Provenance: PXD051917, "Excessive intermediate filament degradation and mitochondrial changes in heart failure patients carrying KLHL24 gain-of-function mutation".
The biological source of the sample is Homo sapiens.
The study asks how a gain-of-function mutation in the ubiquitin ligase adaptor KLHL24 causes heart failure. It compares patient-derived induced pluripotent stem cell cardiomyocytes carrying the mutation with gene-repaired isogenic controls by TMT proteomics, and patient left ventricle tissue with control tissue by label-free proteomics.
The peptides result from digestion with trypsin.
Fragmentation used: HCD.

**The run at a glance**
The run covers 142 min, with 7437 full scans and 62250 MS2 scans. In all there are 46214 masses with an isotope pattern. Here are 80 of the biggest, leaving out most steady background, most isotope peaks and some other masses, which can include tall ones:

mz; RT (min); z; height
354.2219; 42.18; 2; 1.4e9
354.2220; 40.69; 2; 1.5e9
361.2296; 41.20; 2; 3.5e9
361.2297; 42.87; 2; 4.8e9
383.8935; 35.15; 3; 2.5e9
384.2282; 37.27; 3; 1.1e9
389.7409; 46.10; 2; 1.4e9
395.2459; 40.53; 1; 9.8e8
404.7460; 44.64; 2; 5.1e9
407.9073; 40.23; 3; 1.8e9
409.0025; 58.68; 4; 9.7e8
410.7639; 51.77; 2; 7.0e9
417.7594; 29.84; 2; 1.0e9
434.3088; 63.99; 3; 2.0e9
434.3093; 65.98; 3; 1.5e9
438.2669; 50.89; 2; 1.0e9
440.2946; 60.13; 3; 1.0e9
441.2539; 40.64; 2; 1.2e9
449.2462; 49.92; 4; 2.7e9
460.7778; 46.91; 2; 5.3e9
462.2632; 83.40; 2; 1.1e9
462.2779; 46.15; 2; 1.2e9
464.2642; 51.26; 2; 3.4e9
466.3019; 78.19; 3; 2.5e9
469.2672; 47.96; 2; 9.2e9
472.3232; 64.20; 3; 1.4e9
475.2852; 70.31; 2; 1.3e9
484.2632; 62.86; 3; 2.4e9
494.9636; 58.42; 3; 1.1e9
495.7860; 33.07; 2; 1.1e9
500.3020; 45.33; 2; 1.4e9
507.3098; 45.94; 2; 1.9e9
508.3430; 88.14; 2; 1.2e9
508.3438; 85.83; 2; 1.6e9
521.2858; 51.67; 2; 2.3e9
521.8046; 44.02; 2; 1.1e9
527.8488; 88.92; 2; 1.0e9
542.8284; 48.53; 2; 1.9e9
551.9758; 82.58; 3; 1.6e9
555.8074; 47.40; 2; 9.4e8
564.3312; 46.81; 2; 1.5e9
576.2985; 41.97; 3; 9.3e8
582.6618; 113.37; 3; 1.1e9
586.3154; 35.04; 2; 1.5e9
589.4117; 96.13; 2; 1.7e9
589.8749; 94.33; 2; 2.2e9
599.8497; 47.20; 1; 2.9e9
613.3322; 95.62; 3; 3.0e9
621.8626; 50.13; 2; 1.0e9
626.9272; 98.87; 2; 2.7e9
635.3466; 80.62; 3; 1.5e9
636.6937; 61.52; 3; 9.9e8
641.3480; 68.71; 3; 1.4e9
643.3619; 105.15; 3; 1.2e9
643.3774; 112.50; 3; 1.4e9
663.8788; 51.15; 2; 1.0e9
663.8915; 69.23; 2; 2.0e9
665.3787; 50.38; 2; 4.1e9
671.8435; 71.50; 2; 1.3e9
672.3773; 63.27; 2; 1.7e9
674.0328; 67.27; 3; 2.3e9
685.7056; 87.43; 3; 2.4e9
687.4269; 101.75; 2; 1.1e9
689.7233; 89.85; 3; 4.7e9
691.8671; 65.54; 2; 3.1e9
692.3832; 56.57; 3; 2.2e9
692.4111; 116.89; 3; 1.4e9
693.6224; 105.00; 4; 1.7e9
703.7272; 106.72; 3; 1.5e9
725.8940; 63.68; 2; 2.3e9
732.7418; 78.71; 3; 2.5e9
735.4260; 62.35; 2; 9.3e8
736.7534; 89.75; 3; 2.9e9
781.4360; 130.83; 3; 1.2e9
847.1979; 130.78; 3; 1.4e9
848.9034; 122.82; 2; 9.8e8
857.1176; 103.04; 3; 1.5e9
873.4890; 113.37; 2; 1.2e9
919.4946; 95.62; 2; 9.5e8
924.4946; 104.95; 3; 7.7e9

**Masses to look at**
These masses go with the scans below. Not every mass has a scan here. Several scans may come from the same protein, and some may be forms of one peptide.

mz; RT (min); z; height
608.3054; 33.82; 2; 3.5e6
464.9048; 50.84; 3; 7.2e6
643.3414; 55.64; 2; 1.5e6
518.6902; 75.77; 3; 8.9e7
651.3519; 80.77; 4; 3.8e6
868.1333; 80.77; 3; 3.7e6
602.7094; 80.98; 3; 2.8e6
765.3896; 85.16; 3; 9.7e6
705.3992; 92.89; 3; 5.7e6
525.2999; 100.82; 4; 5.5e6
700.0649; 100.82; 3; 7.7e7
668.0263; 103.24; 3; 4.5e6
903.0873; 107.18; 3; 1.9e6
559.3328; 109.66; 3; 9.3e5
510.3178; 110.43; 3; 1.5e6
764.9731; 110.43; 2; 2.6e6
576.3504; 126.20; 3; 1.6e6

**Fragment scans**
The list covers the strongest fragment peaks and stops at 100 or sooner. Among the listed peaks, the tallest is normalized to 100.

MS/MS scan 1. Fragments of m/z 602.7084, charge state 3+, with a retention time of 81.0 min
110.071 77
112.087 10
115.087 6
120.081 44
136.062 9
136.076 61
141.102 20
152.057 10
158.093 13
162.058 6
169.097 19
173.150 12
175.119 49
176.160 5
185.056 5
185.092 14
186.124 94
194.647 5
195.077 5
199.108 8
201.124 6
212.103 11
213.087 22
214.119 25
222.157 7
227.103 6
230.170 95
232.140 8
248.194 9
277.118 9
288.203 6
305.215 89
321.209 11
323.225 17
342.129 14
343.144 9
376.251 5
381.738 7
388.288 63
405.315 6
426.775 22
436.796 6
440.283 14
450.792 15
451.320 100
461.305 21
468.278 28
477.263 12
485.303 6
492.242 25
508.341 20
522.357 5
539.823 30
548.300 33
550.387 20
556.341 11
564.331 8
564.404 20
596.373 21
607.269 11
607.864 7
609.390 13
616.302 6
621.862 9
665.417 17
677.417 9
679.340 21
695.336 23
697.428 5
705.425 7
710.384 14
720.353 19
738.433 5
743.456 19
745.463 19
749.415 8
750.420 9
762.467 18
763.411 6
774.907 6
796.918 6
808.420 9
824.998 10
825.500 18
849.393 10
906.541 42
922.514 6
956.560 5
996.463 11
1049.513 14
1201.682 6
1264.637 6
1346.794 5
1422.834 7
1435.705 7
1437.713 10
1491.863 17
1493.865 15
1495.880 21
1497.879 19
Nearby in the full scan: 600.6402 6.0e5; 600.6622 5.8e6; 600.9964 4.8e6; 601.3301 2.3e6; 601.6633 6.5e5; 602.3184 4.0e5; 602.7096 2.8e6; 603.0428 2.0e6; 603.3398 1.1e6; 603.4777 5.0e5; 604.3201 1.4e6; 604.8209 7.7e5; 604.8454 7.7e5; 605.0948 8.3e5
Candidates, best first:
1) (tmtpro)-YK(tmtpro)PNMIK(tmtpro) | highly likely
Matched peaks:
* 136.076 = imm. Y
* 305.215 = tag ion
* 440.283 = a1
* 450.792 = b2++
* 451.320 = y1
* 468.278 = b1
* 556.341 = b4++
* 564.404 = y2
* 621.862 = b5++
* 906.541 = y5

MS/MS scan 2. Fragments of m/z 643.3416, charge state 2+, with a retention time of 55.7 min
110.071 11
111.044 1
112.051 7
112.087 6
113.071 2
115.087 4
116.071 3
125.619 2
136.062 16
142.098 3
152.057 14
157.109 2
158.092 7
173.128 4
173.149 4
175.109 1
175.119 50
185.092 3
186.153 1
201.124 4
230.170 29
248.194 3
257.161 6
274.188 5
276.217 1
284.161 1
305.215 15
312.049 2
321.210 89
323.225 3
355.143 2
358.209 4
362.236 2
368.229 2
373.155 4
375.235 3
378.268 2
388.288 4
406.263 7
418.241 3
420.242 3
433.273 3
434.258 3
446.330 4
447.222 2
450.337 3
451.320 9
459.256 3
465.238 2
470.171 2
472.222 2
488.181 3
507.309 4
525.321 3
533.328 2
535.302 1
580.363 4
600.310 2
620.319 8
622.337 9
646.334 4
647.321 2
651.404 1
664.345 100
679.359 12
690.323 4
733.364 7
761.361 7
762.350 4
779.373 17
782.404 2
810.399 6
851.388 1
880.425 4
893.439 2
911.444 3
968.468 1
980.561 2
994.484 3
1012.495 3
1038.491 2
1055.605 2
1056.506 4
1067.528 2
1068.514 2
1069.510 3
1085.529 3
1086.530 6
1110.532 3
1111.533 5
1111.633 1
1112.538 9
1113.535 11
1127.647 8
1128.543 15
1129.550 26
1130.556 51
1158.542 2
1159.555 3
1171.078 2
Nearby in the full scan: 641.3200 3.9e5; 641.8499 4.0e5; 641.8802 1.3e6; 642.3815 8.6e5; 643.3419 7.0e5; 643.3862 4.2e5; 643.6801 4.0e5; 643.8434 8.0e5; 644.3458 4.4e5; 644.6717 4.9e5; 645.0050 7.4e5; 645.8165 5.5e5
Candidates, best first:
1) (tmtpro)-TTN(deam)GMTTVR | almost certain
Matched peaks:
* 112.087 = imm. R-NH3
* 157.109 = y1-H2O
* 158.092 = y1-NH3
* 175.119 = y1
* 257.161 = y2-NH3
* 274.188 = y2
* 305.215 = tag ion
* 358.209 = y3-NH3
* 375.235 = y3
* 378.268 = a1
* 406.263 = b1
* 459.256 = y4-NH3
* 507.309 = b2
* 622.337 = b3
* 646.334 = y6-H2O
* 647.321 = y6-NH3
* 664.345 = y6
* 679.359 = b4
* 761.361 = y7-H2O
* 762.350 = y7-NH3
* 779.373 = y7
* 782.404 = a5
* 810.399 = b5
* 880.425 = y8
* 893.439 = b6-H2O
* 911.444 = b6
* 994.484 = b7-H2O
* 1012.495 = b7

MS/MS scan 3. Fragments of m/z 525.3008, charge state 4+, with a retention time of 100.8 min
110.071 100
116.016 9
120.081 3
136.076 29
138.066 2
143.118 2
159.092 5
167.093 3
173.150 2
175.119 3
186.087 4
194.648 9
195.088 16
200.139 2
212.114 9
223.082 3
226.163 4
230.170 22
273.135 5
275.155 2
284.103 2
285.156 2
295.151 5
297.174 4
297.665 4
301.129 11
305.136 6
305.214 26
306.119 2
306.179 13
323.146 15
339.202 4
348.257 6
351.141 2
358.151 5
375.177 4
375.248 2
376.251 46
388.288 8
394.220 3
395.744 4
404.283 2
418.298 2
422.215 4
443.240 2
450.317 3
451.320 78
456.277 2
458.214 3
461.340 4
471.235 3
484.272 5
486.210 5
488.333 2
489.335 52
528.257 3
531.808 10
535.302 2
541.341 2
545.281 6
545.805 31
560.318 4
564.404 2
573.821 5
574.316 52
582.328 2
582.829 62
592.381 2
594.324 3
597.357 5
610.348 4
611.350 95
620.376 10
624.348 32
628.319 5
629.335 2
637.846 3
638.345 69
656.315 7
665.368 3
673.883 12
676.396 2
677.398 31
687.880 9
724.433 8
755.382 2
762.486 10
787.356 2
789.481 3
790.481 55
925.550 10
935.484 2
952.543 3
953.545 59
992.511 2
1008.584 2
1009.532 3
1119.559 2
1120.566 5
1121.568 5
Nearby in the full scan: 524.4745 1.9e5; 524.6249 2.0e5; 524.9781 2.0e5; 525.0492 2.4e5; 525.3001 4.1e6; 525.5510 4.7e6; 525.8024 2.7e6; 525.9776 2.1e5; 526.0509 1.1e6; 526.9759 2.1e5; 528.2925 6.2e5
Candidates, best first:
1) (tmtpro)-ALMGLYHGQVLC(cam)K(tmtpro) | almost certain
Matched peaks:
* 110.071 = imm. H
* 136.076 = imm. Y
* 167.093 = internal HG-CO
* 186.087 = internal GQ
* 195.088 = internal HG
* 226.163 = y1++
* 273.135 = internal YH-CO
* 285.156 = internal GQV
* 297.665 = y2-NH3++
* 301.129 = internal YH
* 305.214 = tag ion
* 306.179 = y2++
* 323.146 = internal HGQ
* 348.257 = a1
* 358.151 = internal YHG
* 376.251 = b1
* 422.215 = internal HGQV
* 451.320 = y1
* 461.340 = a2
* 471.235 = internal GLYH
* 486.210 = internal YHGQ
* 489.335 = b2
* 545.805 = b7++
* 574.316 = b8++
* 592.381 = a3
* 594.324 = y2-NH3
* 611.350 = y2
* 620.376 = b3
* 629.335 = b9-H2O++
* 638.345 = b9++
* 677.398 = b4
* 687.880 = b10++
* 724.433 = y3
* 762.486 = a5
* 790.481 = b5
* 925.550 = a6
* 953.545 = b6
* 1008.584 = y6

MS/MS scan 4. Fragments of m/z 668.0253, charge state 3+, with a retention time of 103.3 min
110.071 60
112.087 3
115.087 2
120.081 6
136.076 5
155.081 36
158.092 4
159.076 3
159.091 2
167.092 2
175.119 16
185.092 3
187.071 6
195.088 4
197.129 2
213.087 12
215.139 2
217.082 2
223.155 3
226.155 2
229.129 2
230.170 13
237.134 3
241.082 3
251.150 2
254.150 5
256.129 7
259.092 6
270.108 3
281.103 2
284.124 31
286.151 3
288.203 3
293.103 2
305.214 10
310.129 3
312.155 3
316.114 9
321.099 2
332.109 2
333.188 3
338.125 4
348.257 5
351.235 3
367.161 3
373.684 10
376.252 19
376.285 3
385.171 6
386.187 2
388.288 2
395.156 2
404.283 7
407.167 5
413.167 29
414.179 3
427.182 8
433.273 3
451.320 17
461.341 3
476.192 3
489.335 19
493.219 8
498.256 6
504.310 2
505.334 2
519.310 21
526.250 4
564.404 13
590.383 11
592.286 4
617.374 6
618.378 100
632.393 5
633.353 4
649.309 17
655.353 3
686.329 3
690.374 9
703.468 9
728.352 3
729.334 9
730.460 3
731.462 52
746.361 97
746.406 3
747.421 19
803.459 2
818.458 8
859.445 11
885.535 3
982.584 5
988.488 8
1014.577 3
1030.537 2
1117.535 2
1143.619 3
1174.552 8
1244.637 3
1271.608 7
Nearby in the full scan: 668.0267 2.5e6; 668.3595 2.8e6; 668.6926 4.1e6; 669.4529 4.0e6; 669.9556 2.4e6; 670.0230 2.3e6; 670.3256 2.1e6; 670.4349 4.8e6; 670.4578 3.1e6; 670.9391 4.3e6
Candidates, best first:
1) (tmtpro)-ALEIPGEELPGVC(cam)SAR | almost certain
Matched peaks:
* 112.087 = imm. R-NH3
* 155.081 = internal PG
* 158.092 = y1-NH3
* 159.076 = internal SA
* 175.119 = y1
* 187.071 = internal GE
* 229.129 = y2-NH3
* 241.082 = internal EE-H2O
* 254.150 = internal PGV
* 259.092 = internal EE
* 284.124 = internal PGE
* 305.214 = tag ion
* 316.114 = internal GEE
* 333.188 = y3
* 348.257 = a1
* 373.684 = y7++
* 376.252 = b1
* 413.167 = internal PGEE
* 414.179 = internal PGVC(cam)
* 461.341 = a2
* 476.192 = y4-NH3
* 489.335 = b2
* 493.219 = y4
* 526.250 = internal PGEEL
* 590.383 = a3
* 592.286 = y5
* 618.378 = b3
* 649.309 = y6
* 703.468 = a4
* 728.352 = y7-H2O
* 729.334 = y7-NH3
* 731.462 = b4
* 746.361 = y7
* 859.445 = y8
* 885.535 = b6
* 988.488 = y9
* 1014.577 = b7
* 1117.535 = y10
* 1143.619 = b8
* 1174.552 = y11
* 1271.608 = y12

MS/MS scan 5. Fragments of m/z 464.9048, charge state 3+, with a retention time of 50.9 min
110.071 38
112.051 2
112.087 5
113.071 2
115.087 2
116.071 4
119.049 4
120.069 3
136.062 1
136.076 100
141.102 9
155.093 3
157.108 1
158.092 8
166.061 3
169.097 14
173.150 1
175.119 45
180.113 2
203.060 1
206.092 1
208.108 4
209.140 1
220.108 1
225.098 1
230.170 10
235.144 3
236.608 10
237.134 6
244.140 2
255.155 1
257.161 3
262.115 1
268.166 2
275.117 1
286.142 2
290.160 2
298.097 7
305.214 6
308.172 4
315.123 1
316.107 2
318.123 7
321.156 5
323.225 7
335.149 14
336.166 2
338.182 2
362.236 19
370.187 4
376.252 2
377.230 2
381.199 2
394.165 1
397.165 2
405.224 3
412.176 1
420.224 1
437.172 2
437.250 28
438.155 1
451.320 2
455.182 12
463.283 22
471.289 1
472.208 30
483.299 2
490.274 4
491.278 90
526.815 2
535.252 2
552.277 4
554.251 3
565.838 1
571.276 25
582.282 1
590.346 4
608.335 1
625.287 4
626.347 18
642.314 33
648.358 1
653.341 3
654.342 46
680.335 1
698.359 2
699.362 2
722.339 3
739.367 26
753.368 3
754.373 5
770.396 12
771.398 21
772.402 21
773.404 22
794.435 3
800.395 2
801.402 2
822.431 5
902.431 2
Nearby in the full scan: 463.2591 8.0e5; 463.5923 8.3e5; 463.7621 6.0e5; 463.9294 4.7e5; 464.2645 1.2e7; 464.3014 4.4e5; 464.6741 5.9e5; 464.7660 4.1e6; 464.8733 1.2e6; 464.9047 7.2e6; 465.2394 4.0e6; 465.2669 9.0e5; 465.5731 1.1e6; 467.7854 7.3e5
Candidates, best first:
1) (tmtpro)-GEYPAVHC(cam)R | almost certain
Matched peaks:
* 110.071 = imm. H
* 112.087 = imm. R-NH3
* 136.076 = imm. Y
* 141.102 = internal PA-CO
* 157.108 = y1-H2O
* 158.092 = y1-NH3
* 169.097 = internal PA
* 175.119 = y1
* 209.140 = internal VH-CO
* 236.608 = y3++
* 237.134 = internal VH
* 268.166 = internal PAV
* 286.142 = y4++
* 298.097 = internal HC(cam)
* 305.214 = tag ion
* 308.172 = internal AVH
* 318.123 = y2-NH3
* 335.149 = y2
* 362.236 = b1
* 370.187 = y6++
* 397.165 = internal VHC(cam)
* 405.224 = internal PAVH
* 455.182 = y3-NH3
* 463.283 = a2
* 472.208 = y3
* 491.278 = b2
* 554.251 = y4-NH3
* 571.276 = y4
* 625.287 = y5-NH3
* 626.347 = a3
* 642.314 = y5
* 654.342 = b3
* 722.339 = y6-NH3
* 739.367 = y6
* 794.435 = a5
* 822.431 = b5
* 902.431 = y7

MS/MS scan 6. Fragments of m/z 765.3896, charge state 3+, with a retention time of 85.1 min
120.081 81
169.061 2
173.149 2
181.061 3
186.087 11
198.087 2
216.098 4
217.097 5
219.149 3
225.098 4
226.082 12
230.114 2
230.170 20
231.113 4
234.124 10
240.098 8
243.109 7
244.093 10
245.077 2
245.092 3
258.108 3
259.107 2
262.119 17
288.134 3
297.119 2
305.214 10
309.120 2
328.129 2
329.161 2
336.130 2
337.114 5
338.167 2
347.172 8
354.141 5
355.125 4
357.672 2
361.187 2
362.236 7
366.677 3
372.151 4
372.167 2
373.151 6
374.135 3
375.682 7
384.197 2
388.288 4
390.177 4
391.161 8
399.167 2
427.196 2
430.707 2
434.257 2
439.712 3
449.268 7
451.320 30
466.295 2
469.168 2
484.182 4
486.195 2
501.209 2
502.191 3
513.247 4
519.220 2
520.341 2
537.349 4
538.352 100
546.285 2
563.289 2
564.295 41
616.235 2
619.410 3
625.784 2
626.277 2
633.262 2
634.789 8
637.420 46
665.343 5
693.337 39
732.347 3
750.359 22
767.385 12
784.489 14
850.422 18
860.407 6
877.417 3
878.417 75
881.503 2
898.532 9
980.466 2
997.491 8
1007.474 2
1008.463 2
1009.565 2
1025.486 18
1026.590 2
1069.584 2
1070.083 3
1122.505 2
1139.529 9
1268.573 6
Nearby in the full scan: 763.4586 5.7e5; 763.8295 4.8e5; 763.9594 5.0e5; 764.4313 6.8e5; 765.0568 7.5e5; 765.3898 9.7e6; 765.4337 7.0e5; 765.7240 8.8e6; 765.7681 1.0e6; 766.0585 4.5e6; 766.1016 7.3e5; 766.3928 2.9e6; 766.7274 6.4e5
Candidates, best first:
1) (tmtpro)-GSDEGQFNEQNFVSK(tmtpro) | almost certain
Matched peaks:
* 120.081 = imm. F
* 186.087 = internal GQ
* 216.098 = internal NE-CO
* 226.082 = internal NE-H2O
* 230.114 = internal EQ-CO
* 234.124 = internal FN-CO
* 240.098 = internal EQ-H2O
* 243.109 = internal QN
* 244.093 = internal NE
* 245.077 = internal DE
* 258.108 = internal EQ
* 262.119 = internal FN
* 305.214 = tag ion
* 354.141 = internal NEQ-H2O
* 361.187 = internal NFV
* 362.236 = b1
* 372.151 = internal NEQ
* 373.151 = internal FNE-H2O
* 390.177 = internal QFN
* 391.161 = internal FNE
* 449.268 = b2
* 451.320 = y1
* 486.195 = internal NEQN
* 519.220 = internal QFNE
* 520.341 = y2-H2O
* 538.352 = y2
* 546.285 = b3-H2O
* 564.295 = b3
* 619.410 = y3-H2O
* 637.420 = y3
* 665.343 = a4
* 693.337 = b4
* 732.347 = b5-H2O
* 750.359 = b5
* 784.489 = y4
* 850.422 = a6
* 860.407 = b6-H2O
* 878.417 = b6
* 881.503 = y5-NH3
* 898.532 = y5
* 997.491 = a7
* 1007.474 = b7-H2O
* 1008.463 = b7-NH3
* 1009.565 = y6-NH3
* 1025.486 = b7
* 1026.590 = y6
* 1122.505 = b8-NH3
* 1139.529 = b8
* 1268.573 = b9

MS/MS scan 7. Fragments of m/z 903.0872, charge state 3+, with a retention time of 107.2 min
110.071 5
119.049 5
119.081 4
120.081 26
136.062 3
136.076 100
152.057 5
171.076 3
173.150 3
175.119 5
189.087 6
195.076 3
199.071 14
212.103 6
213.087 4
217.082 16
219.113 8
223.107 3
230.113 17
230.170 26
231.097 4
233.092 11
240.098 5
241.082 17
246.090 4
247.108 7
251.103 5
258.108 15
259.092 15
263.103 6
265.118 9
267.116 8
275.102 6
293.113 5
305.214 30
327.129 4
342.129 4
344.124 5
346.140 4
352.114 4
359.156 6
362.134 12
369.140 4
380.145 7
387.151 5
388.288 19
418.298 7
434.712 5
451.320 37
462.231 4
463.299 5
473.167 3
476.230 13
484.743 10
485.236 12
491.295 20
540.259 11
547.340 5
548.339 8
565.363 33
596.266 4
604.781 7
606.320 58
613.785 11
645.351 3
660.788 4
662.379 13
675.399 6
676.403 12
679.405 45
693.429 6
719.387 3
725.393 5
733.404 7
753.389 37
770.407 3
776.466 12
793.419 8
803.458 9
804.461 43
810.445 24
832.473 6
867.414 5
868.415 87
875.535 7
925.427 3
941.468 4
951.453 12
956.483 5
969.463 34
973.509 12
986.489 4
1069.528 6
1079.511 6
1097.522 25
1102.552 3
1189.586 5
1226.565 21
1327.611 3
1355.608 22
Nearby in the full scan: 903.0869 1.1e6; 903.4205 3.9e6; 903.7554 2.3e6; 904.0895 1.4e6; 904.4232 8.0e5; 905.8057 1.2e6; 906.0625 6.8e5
Candidates, best first:
1) (tmtpro)-WDFDTQEEYSEYMNNK(tmtpro) | almost certain
Matched peaks:
* 120.081 = imm. F
* 136.076 = imm. Y
* 189.087 = internal DT-CO
* 199.071 = internal DT-H2O
* 212.103 = internal TQ-H2O
* 217.082 = internal DT
* 223.107 = internal YS-CO
* 230.113 = internal TQ
* 231.097 = internal EE-CO
* 233.092 = internal YS-H2O
* 240.098 = internal QE-H2O
* 241.082 = internal EE-H2O
* 246.090 = internal MN
* 251.103 = internal YS
* 258.108 = internal QE
* 259.092 = internal EE
* 263.103 = internal DF
* 265.118 = internal EY-CO
* 275.102 = internal EY-H2O
* 293.113 = internal EY
* 305.214 = tag ion
* 359.156 = internal TQE
* 362.134 = internal EYS-H2O
* 369.140 = internal QEE-H2O
* 380.145 = internal EYS
* 387.151 = internal QEE
* 451.320 = y1
* 463.299 = a1
* 491.295 = b1
* 548.339 = y2-NH3
* 565.363 = y2
* 606.320 = b2
* 662.379 = y3-NH3
* 679.405 = y3
* 725.393 = a3
* 753.389 = b3
* 793.419 = y4-NH3
* 810.445 = y4
* 868.415 = b4
* 941.468 = a5
* 951.453 = b5-H2O
* 956.483 = y5-NH3
* 969.463 = b5
* 973.509 = y5
* 1069.528 = a6
* 1079.511 = b6-H2O
* 1097.522 = b6
* 1102.552 = y6
* 1189.586 = y7
* 1226.565 = b7
* 1327.611 = a8
* 1355.608 = b8

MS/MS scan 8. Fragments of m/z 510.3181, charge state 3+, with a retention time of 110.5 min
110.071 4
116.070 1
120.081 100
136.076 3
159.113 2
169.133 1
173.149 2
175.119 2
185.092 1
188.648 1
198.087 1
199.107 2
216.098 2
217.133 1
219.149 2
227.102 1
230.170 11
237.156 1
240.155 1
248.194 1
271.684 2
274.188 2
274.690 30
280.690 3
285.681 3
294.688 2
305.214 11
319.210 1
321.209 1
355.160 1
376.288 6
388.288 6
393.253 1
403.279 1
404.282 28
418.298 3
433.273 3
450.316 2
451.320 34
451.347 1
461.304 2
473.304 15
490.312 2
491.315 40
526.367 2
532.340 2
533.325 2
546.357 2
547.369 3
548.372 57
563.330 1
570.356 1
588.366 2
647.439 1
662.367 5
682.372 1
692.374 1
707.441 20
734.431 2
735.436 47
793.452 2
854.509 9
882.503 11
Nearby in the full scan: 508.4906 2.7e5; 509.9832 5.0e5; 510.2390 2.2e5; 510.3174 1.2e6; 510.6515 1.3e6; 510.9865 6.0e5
Candidates, best first:
1) (tmtpro)-VSPFFVPK(tmtpro) | almost certain
Matched peaks:
* 120.081 = imm. F
* 185.092 = internal SP
* 274.690 = y2++
* 305.214 = tag ion
* 376.288 = a1
* 404.282 = b1
* 451.320 = y1
* 473.304 = b2-H2O
* 491.315 = b2
* 548.372 = y2
* 563.330 = y7++
* 570.356 = b3-H2O
* 588.366 = b3
* 647.439 = y3
* 707.441 = a4
* 735.436 = b4
* 854.509 = a5
* 882.503 = b5

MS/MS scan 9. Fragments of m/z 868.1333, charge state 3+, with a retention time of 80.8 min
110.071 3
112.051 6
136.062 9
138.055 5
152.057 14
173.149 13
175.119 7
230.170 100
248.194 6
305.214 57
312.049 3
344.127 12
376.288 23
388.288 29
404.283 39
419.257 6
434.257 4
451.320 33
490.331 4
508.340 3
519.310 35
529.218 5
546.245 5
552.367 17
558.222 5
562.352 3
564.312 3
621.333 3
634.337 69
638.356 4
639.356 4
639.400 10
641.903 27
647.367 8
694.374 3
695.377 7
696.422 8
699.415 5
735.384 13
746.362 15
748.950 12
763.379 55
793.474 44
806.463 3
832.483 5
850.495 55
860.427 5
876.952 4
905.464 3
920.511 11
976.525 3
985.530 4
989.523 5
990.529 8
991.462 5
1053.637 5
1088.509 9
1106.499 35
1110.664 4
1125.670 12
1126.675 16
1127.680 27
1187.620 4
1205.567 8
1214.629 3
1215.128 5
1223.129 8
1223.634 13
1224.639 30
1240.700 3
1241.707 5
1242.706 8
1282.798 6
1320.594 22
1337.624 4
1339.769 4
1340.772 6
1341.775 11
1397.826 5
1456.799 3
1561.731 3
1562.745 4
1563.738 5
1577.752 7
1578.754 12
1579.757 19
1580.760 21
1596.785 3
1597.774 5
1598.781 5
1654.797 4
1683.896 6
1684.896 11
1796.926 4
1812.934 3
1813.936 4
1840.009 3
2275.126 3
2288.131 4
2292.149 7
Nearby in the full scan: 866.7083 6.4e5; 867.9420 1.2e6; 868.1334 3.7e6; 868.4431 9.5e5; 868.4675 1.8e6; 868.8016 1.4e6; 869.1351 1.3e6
Candidates, best first:
1) (tmtpro)-VDDEPMDVDK(tmtpro)GPGSTK(tmtpro) | almost certain
Matched peaks:
* 305.214 = tag ion
* 344.127 = internal PMD
* 376.288 = a1
* 404.283 = b1
* 451.320 = y1
* 490.331 = internal K(tmtpro)G
* 519.310 = b2
* 552.367 = y2
* 558.222 = internal PMDVD
* 634.337 = b3
* 639.400 = y3
* 641.903 = y7++
* 696.422 = y4
* 699.415 = y8++
* 735.384 = a4
* 748.950 = y9++
* 763.379 = b4
* 793.474 = y5
* 806.463 = y10++
* 832.483 = y6-H2O
* 850.495 = y6
* 860.427 = b5
* 876.952 = b10++
* 905.464 = b11++
* 920.511 = y12++
* 976.525 = y13-NH3++
* 990.529 = internal PMDVDK(tmtpro)
* 1106.499 = b7
* 1205.567 = b8
* 1282.798 = y7
* 1320.594 = b9
* 1397.826 = y8
* 1840.009 = y12
Further peaks fit a co-eluting peptide: (tmtpro)-NIDINDVTPNC(cam)R [z=2] - y1 175.119, y4 546.245, b3 647.367, y6 746.362, b6 989.523, y9 1088.509

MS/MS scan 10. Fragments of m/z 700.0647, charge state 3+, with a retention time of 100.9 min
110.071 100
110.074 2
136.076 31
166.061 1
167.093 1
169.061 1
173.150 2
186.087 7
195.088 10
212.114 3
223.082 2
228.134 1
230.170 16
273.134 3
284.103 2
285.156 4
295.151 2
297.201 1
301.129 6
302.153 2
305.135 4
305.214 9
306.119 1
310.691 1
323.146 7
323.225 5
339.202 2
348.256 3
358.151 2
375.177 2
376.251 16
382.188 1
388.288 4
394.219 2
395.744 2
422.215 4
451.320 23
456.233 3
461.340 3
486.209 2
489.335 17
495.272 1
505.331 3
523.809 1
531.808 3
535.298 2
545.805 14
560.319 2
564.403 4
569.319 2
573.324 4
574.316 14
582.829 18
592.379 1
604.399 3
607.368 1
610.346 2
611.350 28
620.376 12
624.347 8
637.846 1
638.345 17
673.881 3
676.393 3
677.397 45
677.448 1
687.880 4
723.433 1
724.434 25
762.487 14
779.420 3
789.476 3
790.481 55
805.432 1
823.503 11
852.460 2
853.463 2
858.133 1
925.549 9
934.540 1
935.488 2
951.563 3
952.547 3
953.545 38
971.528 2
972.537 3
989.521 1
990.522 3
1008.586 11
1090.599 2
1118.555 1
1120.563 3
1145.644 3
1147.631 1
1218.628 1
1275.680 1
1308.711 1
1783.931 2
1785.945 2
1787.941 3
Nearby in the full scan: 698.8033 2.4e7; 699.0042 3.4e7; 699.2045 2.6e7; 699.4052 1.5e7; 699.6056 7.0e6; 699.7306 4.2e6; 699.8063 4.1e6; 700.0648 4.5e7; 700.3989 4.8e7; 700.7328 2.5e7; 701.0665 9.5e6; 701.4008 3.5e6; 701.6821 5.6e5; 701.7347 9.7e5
Same neutral mass as scan 3, in a different charge state and at about the same time. Recurring here: scan 3's b7++, b8++, b9++, b10++, y1, y2, y3 and y6.
Candidates, best first:
1) (tmtpro)-ALMGLYHGQVLC(cam)K(tmtpro) | almost certain
Matched peaks:
* 110.071 = imm. H
* 136.076 = imm. Y
* 167.093 = internal HG-CO
* 186.087 = internal GQ
* 195.088 = internal HG
* 228.134 = internal QV
* 273.134 = internal YH-CO
* 285.156 = internal GQV
* 301.129 = internal YH
* 302.153 = internal LMG
* 305.214 = tag ion
* 323.146 = internal HGQ
* 348.256 = a1
* 358.151 = internal YHG
* 376.251 = b1
* 422.215 = internal HGQV
* 451.320 = y1
* 461.340 = a2
* 486.209 = internal YHGQ
* 489.335 = b2
* 545.805 = b7++
* 573.324 = y7++
* 574.316 = b8++
* 592.379 = a3
* 611.350 = y2
* 620.376 = b3
* 638.345 = b9++
* 677.397 = b4
* 687.880 = b10++
* 724.434 = y3
* 762.487 = a5
* 790.481 = b5
* 805.432 = y11++
* 823.503 = y4
* 853.463 = y12-NH3++
* 925.549 = a6
* 934.540 = y5-NH3
* 951.563 = y5
* 953.545 = b6
* 1008.586 = y6
* 1090.599 = b7
* 1145.644 = y7
* 1147.631 = b8
* 1275.680 = b9
* 1308.711 = y8

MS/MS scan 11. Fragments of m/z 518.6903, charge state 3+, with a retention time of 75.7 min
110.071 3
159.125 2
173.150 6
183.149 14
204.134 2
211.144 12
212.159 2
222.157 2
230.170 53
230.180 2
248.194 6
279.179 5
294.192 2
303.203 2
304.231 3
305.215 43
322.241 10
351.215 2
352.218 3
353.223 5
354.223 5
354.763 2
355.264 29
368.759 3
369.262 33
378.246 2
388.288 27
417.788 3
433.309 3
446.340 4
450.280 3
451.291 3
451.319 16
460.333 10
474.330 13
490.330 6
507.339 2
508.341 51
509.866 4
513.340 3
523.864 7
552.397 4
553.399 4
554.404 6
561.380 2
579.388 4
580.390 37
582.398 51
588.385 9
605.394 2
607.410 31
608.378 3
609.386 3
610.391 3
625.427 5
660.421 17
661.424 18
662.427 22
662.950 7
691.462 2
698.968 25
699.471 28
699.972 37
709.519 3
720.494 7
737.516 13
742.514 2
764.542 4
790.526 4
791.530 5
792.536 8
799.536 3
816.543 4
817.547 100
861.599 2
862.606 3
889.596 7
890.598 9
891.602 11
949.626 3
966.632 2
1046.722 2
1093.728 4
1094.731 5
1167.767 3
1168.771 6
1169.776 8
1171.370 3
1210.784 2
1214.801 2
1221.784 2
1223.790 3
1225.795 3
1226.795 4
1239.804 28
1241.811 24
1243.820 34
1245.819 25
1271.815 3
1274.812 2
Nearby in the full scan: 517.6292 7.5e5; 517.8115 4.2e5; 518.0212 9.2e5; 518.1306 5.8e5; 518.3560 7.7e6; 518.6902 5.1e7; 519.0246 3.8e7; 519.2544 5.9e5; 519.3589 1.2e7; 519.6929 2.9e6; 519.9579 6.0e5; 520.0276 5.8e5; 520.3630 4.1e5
Candidates, best first: no reliable match

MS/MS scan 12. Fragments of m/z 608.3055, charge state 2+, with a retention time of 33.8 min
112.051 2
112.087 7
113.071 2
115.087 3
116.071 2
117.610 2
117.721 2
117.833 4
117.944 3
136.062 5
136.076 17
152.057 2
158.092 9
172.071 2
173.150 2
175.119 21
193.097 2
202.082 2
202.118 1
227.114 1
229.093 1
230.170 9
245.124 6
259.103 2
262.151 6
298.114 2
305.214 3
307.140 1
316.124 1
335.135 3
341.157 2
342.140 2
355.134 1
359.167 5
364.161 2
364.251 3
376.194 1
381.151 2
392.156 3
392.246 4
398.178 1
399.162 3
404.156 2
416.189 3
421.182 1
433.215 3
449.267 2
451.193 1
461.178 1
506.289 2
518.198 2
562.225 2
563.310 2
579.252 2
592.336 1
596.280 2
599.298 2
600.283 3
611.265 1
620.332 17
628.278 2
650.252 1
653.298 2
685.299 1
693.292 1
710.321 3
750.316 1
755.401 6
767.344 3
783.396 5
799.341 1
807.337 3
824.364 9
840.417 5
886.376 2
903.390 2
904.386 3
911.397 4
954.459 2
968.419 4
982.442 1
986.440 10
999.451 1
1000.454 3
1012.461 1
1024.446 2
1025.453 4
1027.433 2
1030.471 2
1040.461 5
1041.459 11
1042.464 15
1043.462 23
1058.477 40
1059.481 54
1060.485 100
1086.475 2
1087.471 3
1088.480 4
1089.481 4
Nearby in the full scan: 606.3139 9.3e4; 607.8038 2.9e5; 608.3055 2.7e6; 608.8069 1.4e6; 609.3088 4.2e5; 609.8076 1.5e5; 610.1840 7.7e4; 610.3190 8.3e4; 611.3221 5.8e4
Candidates, best first:
1) (tmtpro)-SGGGGYGNSR | almost certain
Matched peaks:
* 112.087 = imm. R-NH3
* 136.076 = imm. Y
* 158.092 = y1-NH3
* 172.071 = internal GGG
* 175.119 = y1
* 229.093 = internal GGGG
* 245.124 = y2-NH3
* 259.103 = internal GNS
* 262.151 = y2
* 305.214 = tag ion
* 335.135 = internal YGN
* 359.167 = y3-NH3
* 364.251 = a1
* 376.194 = y3
* 392.156 = internal GYGN
* 392.246 = b1
* 416.189 = y4-NH3
* 433.215 = y4
* 449.267 = b2
* 506.289 = b3
* 563.310 = b4
* 579.252 = y5-NH3
* 592.336 = a5
* 596.280 = y5
* 599.298 = p-H2O++
* 620.332 = b5
* 653.298 = y6
* 693.292 = y7-NH3
* 710.321 = y7
* 750.316 = y8-NH3
* 755.401 = a6
* 767.344 = y8
* 783.396 = b6
* 807.337 = y9-NH3
* 824.364 = y9
* 840.417 = b7
* 954.459 = b8

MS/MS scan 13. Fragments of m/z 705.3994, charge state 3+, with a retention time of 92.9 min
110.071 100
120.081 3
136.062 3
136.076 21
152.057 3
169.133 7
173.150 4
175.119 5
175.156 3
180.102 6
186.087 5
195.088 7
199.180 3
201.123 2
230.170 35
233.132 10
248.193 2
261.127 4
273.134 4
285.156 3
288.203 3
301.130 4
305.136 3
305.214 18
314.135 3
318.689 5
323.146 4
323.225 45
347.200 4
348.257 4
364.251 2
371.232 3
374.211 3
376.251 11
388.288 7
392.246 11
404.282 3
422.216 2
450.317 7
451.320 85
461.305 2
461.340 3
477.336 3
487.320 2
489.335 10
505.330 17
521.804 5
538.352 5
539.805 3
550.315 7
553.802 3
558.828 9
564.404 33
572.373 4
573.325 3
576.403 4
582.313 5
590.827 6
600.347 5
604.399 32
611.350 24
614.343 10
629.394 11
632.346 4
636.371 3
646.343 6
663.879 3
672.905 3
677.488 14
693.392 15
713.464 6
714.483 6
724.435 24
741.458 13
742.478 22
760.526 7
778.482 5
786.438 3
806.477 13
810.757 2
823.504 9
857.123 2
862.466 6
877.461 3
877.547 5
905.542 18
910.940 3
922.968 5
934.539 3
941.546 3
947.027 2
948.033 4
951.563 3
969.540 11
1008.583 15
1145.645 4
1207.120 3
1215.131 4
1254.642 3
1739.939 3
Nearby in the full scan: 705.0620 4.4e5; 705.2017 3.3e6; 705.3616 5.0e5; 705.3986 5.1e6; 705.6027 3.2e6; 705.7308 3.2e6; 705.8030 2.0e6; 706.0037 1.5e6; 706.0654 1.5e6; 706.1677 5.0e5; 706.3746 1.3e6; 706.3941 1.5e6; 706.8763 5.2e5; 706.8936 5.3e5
Relative to scan 3, this peptide measures about 16.00 Da heavier. Recurring here: that scan's b1, b2, y1, y2, y3 and y6. Shifted by that mass, divided by the ion's charge: scan 3's b3 to 636.371, b4 to 693.392, b5 to 806.477, b6 to 969.540, b7++ to 553.802.
Candidates, best first:
1) (tmtpro)-ALM(ox)GLYHGQVLC(cam)K(tmtpro) | almost certain
Matched peaks:
* 110.071 = imm. H
* 136.076 = imm. Y
* 186.087 = internal GQ
* 195.088 = internal HG
* 233.132 = internal LM(ox)-CO
* 261.127 = internal LM(ox)
* 273.134 = internal YH-CO
* 285.156 = internal GQV
* 301.130 = internal YH
* 305.214 = tag ion
* 323.146 = internal HGQ
* 348.257 = a1
* 376.251 = b1
* 422.216 = internal HGQV
* 451.320 = y1
* 461.340 = a2
* 489.335 = b2
* 553.802 = b7++
* 572.373 = b3-CH4SO
* 573.325 = y7++
* 582.313 = b8++
* 611.350 = y2
* 629.394 = b4-CH4SO
* 636.371 = b3
* 646.343 = b9++
* 693.392 = b4
* 724.435 = y3
* 742.478 = b5-CH4SO
* 778.482 = a5
* 806.477 = b5
* 823.504 = y4
* 905.542 = b6-CH4SO
* 934.539 = y5-NH3
* 941.546 = a6
* 951.563 = y5
* 969.540 = b6
* 1008.583 = y6
* 1145.645 = y7

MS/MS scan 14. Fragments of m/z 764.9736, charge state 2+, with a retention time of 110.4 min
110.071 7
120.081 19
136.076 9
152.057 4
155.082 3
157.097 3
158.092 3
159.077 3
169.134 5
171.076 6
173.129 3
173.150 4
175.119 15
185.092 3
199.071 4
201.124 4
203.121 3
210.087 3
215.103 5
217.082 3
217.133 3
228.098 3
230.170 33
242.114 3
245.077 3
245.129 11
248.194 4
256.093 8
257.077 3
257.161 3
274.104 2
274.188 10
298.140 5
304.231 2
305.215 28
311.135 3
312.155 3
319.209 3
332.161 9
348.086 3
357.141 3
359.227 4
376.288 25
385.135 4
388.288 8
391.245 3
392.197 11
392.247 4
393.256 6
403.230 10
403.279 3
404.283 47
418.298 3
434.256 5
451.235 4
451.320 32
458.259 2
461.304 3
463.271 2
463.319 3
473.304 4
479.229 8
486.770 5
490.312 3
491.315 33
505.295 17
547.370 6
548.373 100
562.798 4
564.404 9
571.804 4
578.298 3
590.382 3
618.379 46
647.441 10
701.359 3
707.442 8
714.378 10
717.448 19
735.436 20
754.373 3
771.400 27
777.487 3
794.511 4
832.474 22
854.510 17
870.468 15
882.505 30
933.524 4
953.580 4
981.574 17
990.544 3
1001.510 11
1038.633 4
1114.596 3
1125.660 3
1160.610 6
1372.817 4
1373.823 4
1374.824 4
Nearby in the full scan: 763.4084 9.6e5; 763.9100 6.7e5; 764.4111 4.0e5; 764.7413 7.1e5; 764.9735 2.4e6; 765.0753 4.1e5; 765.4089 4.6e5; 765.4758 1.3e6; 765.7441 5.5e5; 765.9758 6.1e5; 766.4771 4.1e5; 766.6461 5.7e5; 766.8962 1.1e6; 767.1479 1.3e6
The same neutral mass as scan 8, in a different charge state and at about the same time. Shared peaks include scan 8's b1, b2, b4, b5, y1, y2 and y3.
Candidates, best first:
1) (tmtpro)-VSPFFVPK(tmtpro) | almost certain
Matched peaks:
* 120.081 = imm. F
* 305.215 = tag ion
* 332.161 = internal SPF
* 376.288 = a1
* 392.197 = internal PFF
* 404.283 = b1
* 451.320 = y1
* 463.319 = a2
* 473.304 = b2-H2O
* 479.229 = internal SPFF
* 491.315 = b2
* 548.373 = y2
* 647.441 = y3
* 707.442 = a4
* 735.436 = b4
* 777.487 = y4-NH3
* 794.511 = y4
* 854.510 = a5
* 882.505 = b5
* 953.580 = a6
* 981.574 = b6
* 1038.633 = y6
* 1125.660 = y7

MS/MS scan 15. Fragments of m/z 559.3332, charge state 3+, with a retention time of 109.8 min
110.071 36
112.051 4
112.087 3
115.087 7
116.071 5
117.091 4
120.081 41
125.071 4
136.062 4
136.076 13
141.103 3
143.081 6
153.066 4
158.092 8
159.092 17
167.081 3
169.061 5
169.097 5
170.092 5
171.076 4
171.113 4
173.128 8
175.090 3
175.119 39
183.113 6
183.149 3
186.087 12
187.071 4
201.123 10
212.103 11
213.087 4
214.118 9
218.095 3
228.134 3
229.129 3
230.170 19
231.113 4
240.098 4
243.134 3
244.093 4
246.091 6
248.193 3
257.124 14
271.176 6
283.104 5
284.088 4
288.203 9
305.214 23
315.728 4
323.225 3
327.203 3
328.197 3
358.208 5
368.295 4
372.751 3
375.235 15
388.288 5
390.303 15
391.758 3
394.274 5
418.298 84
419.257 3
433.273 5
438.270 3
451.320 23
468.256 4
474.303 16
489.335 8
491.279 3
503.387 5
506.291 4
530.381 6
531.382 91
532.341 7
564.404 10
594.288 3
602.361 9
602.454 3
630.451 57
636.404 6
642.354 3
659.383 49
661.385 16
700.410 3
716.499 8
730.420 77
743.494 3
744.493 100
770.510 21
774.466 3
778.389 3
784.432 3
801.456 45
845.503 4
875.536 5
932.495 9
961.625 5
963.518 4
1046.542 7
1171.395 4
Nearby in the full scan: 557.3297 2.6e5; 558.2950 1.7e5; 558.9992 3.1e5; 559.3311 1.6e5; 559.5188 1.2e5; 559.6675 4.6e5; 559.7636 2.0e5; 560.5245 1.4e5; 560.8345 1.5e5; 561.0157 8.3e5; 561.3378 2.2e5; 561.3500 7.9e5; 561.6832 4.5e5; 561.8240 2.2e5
Candidates, best first:
1) (tmtpro)-ILVNMAAGQVSIR | almost certain
Matched peaks:
* 112.087 = imm. R-NH3
* 115.087 = internal AA-CO
* 143.081 = internal AA
* 158.092 = y1-NH3
* 173.128 = internal SI-CO
* 175.119 = y1
* 183.113 = internal SI-H2O
* 186.087 = internal GQ
* 201.123 = internal SI
* 214.118 = internal VN
* 218.095 = internal NM-CO
* 228.134 = internal QV
* 246.091 = internal NM
* 257.124 = internal AGQ
* 271.176 = y2-NH3
* 288.203 = y2
* 305.214 = tag ion
* 327.203 = internal LVN
* 358.208 = y3-NH3
* 375.235 = y3
* 390.303 = a1
* 418.298 = b1
* 474.303 = y4
* 503.387 = a2
* 531.382 = b2
* 602.361 = y5
* 602.454 = a3
* 630.451 = b3
* 642.354 = y6-NH3
* 659.383 = y6
* 716.499 = a4
* 730.420 = y7
* 744.493 = b4
* 784.432 = y8-NH3
* 801.456 = y8
* 875.536 = b5
* 932.495 = y9
* 1046.542 = y10

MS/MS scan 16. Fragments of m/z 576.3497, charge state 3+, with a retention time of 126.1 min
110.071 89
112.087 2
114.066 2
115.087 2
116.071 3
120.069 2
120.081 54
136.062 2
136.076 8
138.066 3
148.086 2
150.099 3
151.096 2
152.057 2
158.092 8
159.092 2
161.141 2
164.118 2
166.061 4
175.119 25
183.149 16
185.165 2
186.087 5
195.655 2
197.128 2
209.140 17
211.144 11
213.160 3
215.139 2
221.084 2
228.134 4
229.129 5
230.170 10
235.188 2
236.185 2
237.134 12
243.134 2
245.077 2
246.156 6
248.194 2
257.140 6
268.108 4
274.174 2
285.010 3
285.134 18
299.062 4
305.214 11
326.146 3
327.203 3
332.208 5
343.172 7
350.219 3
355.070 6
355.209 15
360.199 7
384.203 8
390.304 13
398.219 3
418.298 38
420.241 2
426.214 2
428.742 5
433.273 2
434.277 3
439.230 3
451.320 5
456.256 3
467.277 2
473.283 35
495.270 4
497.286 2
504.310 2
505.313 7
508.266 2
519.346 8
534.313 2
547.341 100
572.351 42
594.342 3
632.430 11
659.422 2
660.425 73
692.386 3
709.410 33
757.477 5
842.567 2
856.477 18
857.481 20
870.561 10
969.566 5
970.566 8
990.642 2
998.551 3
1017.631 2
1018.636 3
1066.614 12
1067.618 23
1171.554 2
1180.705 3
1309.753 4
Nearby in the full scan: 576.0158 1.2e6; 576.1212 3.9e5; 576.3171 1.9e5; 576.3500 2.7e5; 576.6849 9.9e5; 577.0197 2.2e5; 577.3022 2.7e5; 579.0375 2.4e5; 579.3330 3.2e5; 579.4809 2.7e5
Candidates, best first:
1) (tmtpro)-IEIPLFHVLNAR isolated at M+1 | highly likely
Matched peaks:
* 110.071 = imm. H
* 112.087 = imm. R-NH3
* 120.081 = imm. F
* 158.092 = y1-NH3
* 175.119 = y1
* 183.149 = internal IP-CO
* 185.165 = internal VL-CO
* 186.087 = internal NA
* 209.140 = internal HV-CO
* 211.144 = internal IP
* 213.160 = internal VL
* 215.139 = internal EI-CO
* 228.134 = internal LN
* 229.129 = y2-NH3
* 237.134 = internal HV
* 243.134 = internal EI
* 246.156 = y2
* 257.140 = internal FH-CO
* 285.134 = internal FH
* 305.214 = tag ion
* 327.203 = internal VLN
* 343.172 = y3-NH3
* 350.219 = internal HVL
* 355.209 = y6++
* 360.199 = y3
* 384.203 = internal FHV
* 390.304 = a1
* 398.219 = internal LFH
* 418.298 = b1
* 428.742 = y7++
* 456.256 = y4-NH3
* 473.283 = y4
* 495.270 = internal PLFH
* 497.286 = internal LFHV
* 519.346 = a2
* 547.341 = b2
* 572.351 = y5
* 594.342 = internal PLFHV
* 632.430 = a3
* 660.425 = b3
* 692.386 = y6-NH3
* 709.410 = y6
* 757.477 = b4
* 842.567 = a5
* 856.477 = y7
* 857.481 = y7 13C
* 870.561 = b5
* 969.566 = y8
* 970.566 = y8 13C
* 1017.631 = b6
* 1018.636 = b6 13C
* 1066.614 = y9
* 1067.618 = y9 13C

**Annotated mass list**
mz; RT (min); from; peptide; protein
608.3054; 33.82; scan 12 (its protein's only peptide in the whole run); (tmtpro)-SGGGGYGNSR; DDX3Y (rests on one peptide)
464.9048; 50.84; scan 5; (tmtpro)-GEYPAVHC(cam)R; SLC15A2
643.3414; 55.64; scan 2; (tmtpro)-TTN(deam)GMTTVR; SLC15A2
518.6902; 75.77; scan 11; unknown; -
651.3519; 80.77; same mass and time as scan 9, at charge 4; (tmtpro)-VDDEPMDVDK(tmtpro)GPGSTK(tmtpro); IK
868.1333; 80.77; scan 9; (tmtpro)-VDDEPMDVDK(tmtpro)GPGSTK(tmtpro); IK
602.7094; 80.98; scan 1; (tmtpro)-YK(tmtpro)PNMIK(tmtpro); PRTFDC1
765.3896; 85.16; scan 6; (tmtpro)-GSDEGQFNEQNFVSK(tmtpro); OXSM
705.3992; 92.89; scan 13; (tmtpro)-ALM(ox)GLYHGQVLC(cam)K(tmtpro); HADHA
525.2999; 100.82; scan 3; (tmtpro)-ALMGLYHGQVLC(cam)K(tmtpro); HADHA
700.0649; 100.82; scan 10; (tmtpro)-ALMGLYHGQVLC(cam)K(tmtpro); HADHA
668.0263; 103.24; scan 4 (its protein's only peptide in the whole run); (tmtpro)-ALEIPGEELPGVC(cam)SAR; FDXR (rests on one peptide)
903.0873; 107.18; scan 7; (tmtpro)-WDFDTQEEYSEYMNNK(tmtpro); IK
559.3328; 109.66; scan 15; (tmtpro)-ILVNMAAGQVSIR; OXSM
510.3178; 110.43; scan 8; (tmtpro)-VSPFFVPK(tmtpro); OXSM
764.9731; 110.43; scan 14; (tmtpro)-VSPFFVPK(tmtpro); OXSM
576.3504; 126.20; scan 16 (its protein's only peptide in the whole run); (tmtpro)-IEIPLFHVLNAR isolated at M+1; ANKRD13D (or a close relative) (rests on one peptide)

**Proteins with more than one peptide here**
- Scans 2 and 5: 2 peptides of Solute carrier family 15 member 2 (SLC15A2, Q16348). These scans cover residues 510-518 and 554-562 of its 729 residues.
- Scans 6, 8, 14 and 15: 3 peptides of 3-oxoacyl-[acyl-carrier-protein] synthase, mitochondrial (OXSM, Q9NWU1). These scans cover residues 95-109 and 175-195 of its 459 residues.
- Scans 7 and 9: 2 peptides of Protein Red (IK, Q13123). These scans cover residues 389-404 and 481-496 of its 557 residues.